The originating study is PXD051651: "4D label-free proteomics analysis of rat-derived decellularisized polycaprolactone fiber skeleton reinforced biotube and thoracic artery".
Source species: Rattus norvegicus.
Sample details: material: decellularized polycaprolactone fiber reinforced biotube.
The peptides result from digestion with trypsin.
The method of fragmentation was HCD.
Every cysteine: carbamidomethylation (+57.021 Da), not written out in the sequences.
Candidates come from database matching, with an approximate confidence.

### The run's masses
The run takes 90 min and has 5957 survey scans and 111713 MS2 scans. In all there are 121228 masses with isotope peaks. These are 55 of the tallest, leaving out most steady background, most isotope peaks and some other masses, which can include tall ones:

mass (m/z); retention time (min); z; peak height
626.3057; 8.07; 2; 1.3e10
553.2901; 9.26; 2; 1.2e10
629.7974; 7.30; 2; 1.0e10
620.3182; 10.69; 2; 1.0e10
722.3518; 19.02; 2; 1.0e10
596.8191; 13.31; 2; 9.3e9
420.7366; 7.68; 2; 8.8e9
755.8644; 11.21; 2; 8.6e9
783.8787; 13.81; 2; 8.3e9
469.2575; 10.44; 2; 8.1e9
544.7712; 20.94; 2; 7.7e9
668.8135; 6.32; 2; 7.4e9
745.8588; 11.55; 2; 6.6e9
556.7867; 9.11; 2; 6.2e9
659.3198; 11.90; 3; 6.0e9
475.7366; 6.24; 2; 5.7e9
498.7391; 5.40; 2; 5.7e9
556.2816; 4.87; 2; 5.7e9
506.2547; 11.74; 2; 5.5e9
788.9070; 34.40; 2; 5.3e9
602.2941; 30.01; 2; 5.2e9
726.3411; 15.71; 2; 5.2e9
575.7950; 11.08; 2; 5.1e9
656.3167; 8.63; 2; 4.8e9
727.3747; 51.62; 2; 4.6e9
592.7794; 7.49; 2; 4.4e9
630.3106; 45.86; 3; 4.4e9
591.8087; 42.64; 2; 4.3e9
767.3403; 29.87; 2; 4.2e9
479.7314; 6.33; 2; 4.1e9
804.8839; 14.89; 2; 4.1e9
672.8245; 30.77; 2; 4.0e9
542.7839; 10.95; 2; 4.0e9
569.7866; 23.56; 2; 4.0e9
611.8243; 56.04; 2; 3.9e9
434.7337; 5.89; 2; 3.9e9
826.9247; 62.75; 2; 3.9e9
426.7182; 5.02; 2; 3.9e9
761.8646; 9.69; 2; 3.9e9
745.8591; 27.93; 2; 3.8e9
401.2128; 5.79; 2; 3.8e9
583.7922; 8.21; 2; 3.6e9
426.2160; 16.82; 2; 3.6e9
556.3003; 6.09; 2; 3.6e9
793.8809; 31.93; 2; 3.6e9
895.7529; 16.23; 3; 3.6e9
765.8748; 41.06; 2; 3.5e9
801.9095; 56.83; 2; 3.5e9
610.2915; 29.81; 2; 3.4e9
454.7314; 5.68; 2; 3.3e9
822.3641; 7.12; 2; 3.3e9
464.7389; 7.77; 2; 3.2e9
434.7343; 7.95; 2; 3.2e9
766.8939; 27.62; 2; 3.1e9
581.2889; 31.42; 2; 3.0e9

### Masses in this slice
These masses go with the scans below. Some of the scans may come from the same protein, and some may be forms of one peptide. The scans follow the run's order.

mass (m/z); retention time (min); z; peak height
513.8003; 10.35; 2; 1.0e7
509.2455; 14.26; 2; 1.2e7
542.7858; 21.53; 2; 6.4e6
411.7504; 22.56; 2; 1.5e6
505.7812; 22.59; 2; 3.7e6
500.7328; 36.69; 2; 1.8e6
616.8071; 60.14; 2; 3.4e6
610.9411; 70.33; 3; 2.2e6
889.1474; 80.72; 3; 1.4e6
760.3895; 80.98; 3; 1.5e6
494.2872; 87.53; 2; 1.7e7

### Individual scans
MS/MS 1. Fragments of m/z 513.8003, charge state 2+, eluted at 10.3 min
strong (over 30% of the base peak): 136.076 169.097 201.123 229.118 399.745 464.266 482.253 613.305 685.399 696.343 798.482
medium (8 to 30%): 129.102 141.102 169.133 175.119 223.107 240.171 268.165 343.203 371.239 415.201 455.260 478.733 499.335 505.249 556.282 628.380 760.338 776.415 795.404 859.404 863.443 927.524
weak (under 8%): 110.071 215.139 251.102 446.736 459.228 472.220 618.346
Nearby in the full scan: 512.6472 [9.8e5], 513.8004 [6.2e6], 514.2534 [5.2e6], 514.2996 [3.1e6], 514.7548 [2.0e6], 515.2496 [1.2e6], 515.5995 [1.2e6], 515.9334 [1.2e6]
Interpreted peaks:
y1 +R: 175.12
y3 +PV: 371.24
y4 +K: 499.34
y5 +E: 628.38
y6 +G: 685.40
y6++: 343.20
y7 +L: 798.48
y7++: 399.75
y8 +E: 927.52
y8++: 464.27
b2 +VE: 229.12
y8-H2O++: 455.26
a2: 201.12
Candidate peptides:
1. VELGEKPVR: 0.99
Source protein: Extended synaptotagmin-1 (Esyt1, Q9Z1X1)

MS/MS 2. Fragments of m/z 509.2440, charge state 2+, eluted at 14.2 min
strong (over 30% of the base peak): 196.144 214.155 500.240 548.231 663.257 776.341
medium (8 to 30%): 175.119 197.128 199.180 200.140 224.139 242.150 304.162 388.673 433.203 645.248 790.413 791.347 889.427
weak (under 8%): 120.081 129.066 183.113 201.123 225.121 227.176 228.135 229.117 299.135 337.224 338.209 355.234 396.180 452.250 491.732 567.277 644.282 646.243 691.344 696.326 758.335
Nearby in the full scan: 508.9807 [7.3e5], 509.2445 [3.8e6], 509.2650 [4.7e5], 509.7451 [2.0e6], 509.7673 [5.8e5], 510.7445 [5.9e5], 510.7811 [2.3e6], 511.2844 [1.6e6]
Interpreted peaks:
y1 +R: 175.12
y2 +E: 304.16
y3 +E: 433.20
y4 +D: 548.23
y5 +D: 663.26
y6 +L: 776.34
y6++: 388.67
y7 +L: 889.43
b2 +QL: 242.15
b3 +L: 355.23
y5-H2O: 645.25
y6-H2O: 758.34
b2-H2O: 224.14
b2-NH3: 225.12
b3-H2O: 337.22
b3-NH3: 338.21
b4-H2O: 452.25
b5-H2O: 567.28
b6-H2O: 696.33
a2: 214.16
prec-H2O++: 500.24
int. LL-CO: 199.18
int. LD-CO: 201.12
int. LL: 227.18
int. LD: 229.12
Candidate peptides:
1. QLLDDEER: 0.99
Source protein: Extended synaptotagmin-1 (Esyt1, Q9Z1X1)

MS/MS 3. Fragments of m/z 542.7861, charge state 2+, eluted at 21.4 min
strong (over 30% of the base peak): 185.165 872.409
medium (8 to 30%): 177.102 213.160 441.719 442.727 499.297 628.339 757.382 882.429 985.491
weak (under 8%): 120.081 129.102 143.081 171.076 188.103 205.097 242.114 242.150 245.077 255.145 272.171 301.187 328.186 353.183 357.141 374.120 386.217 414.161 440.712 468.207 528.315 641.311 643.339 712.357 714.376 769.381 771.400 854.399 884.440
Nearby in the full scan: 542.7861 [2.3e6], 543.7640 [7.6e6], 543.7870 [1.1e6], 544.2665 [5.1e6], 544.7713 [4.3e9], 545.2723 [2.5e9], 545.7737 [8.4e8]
Interpreted peaks:
y2 +PR: 272.17
y3 +N: 386.22
y4 +L: 499.30
y5 +E: 628.34
y6 +E: 757.38
y7 +D: 872.41
y8 +I: 985.49
b2 +VI: 213.16
b3 +D: 328.19
y2-NH3: 255.15
y7-H2O: 854.40
a2: 185.17
int. DE: 245.08
int. DEE: 374.12
Candidate peptides:
1. VIDEELNPR: 0.99
Source protein: a variant or close relative of Extended synaptotagmin-1 (Esyt1, Q9Z1X1)

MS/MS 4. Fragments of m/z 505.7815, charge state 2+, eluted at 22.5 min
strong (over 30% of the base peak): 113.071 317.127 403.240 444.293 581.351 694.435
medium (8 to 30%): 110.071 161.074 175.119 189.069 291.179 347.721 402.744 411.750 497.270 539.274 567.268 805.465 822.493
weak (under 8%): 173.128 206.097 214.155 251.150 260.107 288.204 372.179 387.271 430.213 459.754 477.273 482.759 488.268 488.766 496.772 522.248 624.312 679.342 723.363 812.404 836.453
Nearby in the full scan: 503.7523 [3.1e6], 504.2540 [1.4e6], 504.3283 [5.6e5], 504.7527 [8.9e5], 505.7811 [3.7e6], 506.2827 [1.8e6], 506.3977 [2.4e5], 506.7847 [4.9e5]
Interpreted peaks:
y1 +R: 175.12
y2 +L: 288.20
y3 +V: 387.27
y4 +G: 444.29
y5 +H: 581.35
y5++: 291.18
y6 +L: 694.44
y6++: 347.72
y7 +Q: 822.49
y7++: 411.75
y8++ +M: 477.27
b2 +GM: 189.07
b3 +Q: 317.13
b4 +L: 430.21
b5 +H: 567.27
b7 +GV: 723.36
y7-NH3: 805.47
y7-NH3++: 403.24
a2: 161.07
a5: 539.27
prec-H2O++: 496.77
prec-NH3++: 497.27
int. LH: 251.15
int. MQ: 260.11
imm. H: 110.07
Candidate peptides:
1. GMQLHGVLR: 0.99
Source protein: Extended synaptotagmin-1 (Esyt1, Q9Z1X1)

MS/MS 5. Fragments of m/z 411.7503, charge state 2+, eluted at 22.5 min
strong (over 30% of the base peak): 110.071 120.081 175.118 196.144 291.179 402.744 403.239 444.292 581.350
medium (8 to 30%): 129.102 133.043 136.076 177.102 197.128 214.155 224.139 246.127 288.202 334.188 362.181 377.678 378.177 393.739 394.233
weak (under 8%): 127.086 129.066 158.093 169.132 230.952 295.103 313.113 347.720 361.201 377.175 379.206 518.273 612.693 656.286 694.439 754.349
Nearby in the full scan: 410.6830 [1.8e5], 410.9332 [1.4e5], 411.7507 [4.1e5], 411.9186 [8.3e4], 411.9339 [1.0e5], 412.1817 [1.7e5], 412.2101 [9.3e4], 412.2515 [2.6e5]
Against scan 4, this peptide measures about 188.06 Da lighter. Recurring here: scan 4's y1, y2, y4, y5, y5++, y6 and y6++. Shifted by that mass: scan 4's b5 to 379.21 (b3 here).
Interpreted peaks:
y1 +R: 175.12
y2 +L: 288.20
y4 +GV: 444.29
y5 +H: 581.35
y5++: 291.18
y6 +L: 694.44
y6++: 347.72
b3 +QLH: 379.21
y1-NH3: 158.09
b2-H2O: 224.14
b3-H2O: 361.20
b3-NH3: 362.18
b5-NH3: 518.27
a2: 214.16
prec-H2O++: 402.74
prec-NH3++: 403.24
imm. H: 110.07
Candidate peptides:
1. QLHGVLR: 0.98
Source protein: Extended synaptotagmin-1 (Esyt1, Q9Z1X1)

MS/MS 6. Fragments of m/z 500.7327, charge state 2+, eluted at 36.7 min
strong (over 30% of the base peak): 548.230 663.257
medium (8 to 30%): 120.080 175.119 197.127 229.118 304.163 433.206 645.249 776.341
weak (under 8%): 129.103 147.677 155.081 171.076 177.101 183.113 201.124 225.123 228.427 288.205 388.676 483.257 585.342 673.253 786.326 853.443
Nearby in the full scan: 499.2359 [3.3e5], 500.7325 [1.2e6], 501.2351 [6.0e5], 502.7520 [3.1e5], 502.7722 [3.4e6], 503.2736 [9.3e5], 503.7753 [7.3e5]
Against scan 2, the neutral mass is about 17.02 Da lighter. Recurring here: scan 2's y1, y2, y3, y4, y5, y6 and y6++. Shifted by that mass: that scan's b2 to 225.12.
Interpreted peaks:
y1 +R: 175.12
y2 +E: 304.16
y3 +E: 433.21
y4 +D: 548.23
y5 +D: 663.26
y6 +L: 776.34
y6++: 388.68
b2 +[Gln->pyro-Glu]-QL: 225.12
y5-H2O: 645.25
a2: 197.13
int. LD-CO: 201.12
int. LD: 229.12
Candidate peptides:
1. [Gln->pyro-Glu]-QLLDDEER: 0.99
Source protein: Extended synaptotagmin-1 (Esyt1, Q9Z1X1)

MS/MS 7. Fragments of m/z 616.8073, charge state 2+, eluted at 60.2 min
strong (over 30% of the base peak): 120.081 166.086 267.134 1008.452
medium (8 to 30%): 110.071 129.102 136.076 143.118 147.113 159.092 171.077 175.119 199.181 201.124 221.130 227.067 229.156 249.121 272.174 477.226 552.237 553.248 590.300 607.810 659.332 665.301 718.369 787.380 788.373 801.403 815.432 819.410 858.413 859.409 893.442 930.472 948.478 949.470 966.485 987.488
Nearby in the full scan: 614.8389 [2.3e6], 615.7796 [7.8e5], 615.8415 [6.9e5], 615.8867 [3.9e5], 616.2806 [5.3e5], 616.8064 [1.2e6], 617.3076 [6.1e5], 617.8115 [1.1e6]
Interpreted peaks:
y1 +F: 166.09
y2 +T: 267.13
y7: 893.44
b5: 477.23
b6 +L: 590.30
b7 +Q: 718.37
b8 +T: 819.41
b9 +F: 966.49
y2-H2O: 249.12
b8-H2O: 801.40
b9-H2O: 948.48
b9-NH3: 949.47
prec-H2O++: 607.81
imm. H: 110.07
imm. F: 120.08
Candidate peptides:
1. GANPHLQTFTF: 0.99
Source protein: Extended synaptotagmin-1 (Esyt1, Q9Z1X1)

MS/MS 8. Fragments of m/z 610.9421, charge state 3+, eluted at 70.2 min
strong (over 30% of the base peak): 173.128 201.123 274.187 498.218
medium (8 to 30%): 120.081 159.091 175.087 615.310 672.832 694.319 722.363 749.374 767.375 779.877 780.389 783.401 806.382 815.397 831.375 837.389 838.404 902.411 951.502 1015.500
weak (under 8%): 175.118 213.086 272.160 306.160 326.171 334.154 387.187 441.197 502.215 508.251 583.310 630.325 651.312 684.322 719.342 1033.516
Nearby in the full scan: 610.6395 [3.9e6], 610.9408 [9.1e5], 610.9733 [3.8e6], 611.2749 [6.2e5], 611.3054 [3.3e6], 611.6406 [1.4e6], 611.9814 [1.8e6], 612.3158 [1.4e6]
Interpreted peaks:
y1 +R: 175.12
y5: 651.31
y6 +W: 837.39
y8 +PV: 1033.52
y8-H2O: 1015.50
y8-H2O++: 508.25
imm. F: 120.08
imm. W: 159.09
Candidate peptides:
1. ATYSTNCPVWEEAFR: 0.90
Source protein: Extended synaptotagmin-1 (Esyt1, Q9Z1X1)
Probable co-eluting peptide: SLADVDTILAHTM[Oxidation]GDVR (3+, m/z 610.64): b2 201.12, b3 272.16, y2 274.19, b4 387.19, y6 694.32, y7 831.38, y8 902.41

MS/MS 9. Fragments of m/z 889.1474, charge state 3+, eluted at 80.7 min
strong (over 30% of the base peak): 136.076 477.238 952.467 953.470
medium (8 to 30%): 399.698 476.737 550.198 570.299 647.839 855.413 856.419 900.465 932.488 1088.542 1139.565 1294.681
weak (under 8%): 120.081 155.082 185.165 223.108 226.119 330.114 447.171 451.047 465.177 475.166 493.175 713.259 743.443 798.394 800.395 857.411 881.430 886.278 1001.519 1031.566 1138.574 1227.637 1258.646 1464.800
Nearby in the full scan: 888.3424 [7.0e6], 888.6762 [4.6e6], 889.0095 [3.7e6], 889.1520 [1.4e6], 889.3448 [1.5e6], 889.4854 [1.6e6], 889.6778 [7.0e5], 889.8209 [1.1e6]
Interpreted peaks: no assignments
Candidate peptides: no reliable match

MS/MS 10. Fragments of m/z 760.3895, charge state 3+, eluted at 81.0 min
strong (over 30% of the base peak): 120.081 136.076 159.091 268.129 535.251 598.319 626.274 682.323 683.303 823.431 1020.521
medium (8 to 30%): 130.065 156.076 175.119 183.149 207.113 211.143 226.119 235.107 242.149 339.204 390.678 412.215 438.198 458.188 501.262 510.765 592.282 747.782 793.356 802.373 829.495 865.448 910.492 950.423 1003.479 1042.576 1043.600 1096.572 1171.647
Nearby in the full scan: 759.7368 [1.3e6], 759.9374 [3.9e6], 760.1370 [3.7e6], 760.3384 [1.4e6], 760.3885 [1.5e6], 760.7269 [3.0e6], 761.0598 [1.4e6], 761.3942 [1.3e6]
Interpreted peaks:
y1 +H: 156.08
y7: 682.32
y10 +PLQ: 1020.52
y10++: 510.77
b9: 910.49
b10 +W: 1096.57
y8-NH3: 793.36
y10-NH3: 1003.48
imm. Y: 136.08
imm. W: 159.09
Candidate peptides:
1. VLQAGVLDNWYPLQGGQGQVH: 0.90
Source protein: Extended synaptotagmin-1 (Esyt1, Q9Z1X1)

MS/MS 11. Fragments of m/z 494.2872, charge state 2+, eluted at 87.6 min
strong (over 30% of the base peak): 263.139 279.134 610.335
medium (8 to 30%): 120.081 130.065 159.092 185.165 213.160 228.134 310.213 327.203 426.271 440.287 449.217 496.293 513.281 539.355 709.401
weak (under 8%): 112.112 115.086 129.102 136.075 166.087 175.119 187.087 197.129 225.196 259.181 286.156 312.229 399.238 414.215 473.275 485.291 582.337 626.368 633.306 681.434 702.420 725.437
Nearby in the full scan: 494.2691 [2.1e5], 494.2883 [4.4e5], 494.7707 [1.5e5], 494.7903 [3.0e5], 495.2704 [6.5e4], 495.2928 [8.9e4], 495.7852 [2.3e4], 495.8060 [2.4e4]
Interpreted peaks:
y1 +F: 166.09
y2 +P: 263.14
y3 +W: 449.22
b2 +IV: 213.16
b3 +V: 312.23
b4 +Q: 440.29
b5 +V: 539.36
b6 +W: 725.44
a2: 185.17
int. VQ: 228.13
int. VW: 286.16
int. VVQ: 327.20
int. QVW: 414.22
int. VVQV: 426.27
int. VQVW: 513.28
imm. F: 120.08
imm. W: 159.09
Candidate peptides:
1. IVVQVWPF: 0.99
Source protein: Extended synaptotagmin-1 (Esyt1, Q9Z1X1)

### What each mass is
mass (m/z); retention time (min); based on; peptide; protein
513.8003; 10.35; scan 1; VELGEKPVR; Esyt1
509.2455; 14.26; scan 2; QLLDDEER; Esyt1
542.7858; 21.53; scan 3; VIDEELNPR; a variant or close relative of Esyt1
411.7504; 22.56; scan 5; QLHGVLR; Esyt1
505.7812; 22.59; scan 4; GMQLHGVLR; Esyt1
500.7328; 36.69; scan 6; [Gln->pyro-Glu]-QLLDDEER; Esyt1
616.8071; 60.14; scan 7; GANPHLQTFTF; Esyt1
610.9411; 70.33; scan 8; ATYSTNCPVWEEAFR; Esyt1
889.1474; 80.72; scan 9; unlabelled; -
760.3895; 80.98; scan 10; VLQAGVLDNWYPLQGGQGQVH; Esyt1
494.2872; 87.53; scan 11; IVVQVWPF; Esyt1

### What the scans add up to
- Scans 1, 2, 3, 4, 5, 6, 7, 8, 10 and 11: 9 peptides of Extended synaptotagmin-1 (Esyt1, Q9Z1X1) or of its close relatives.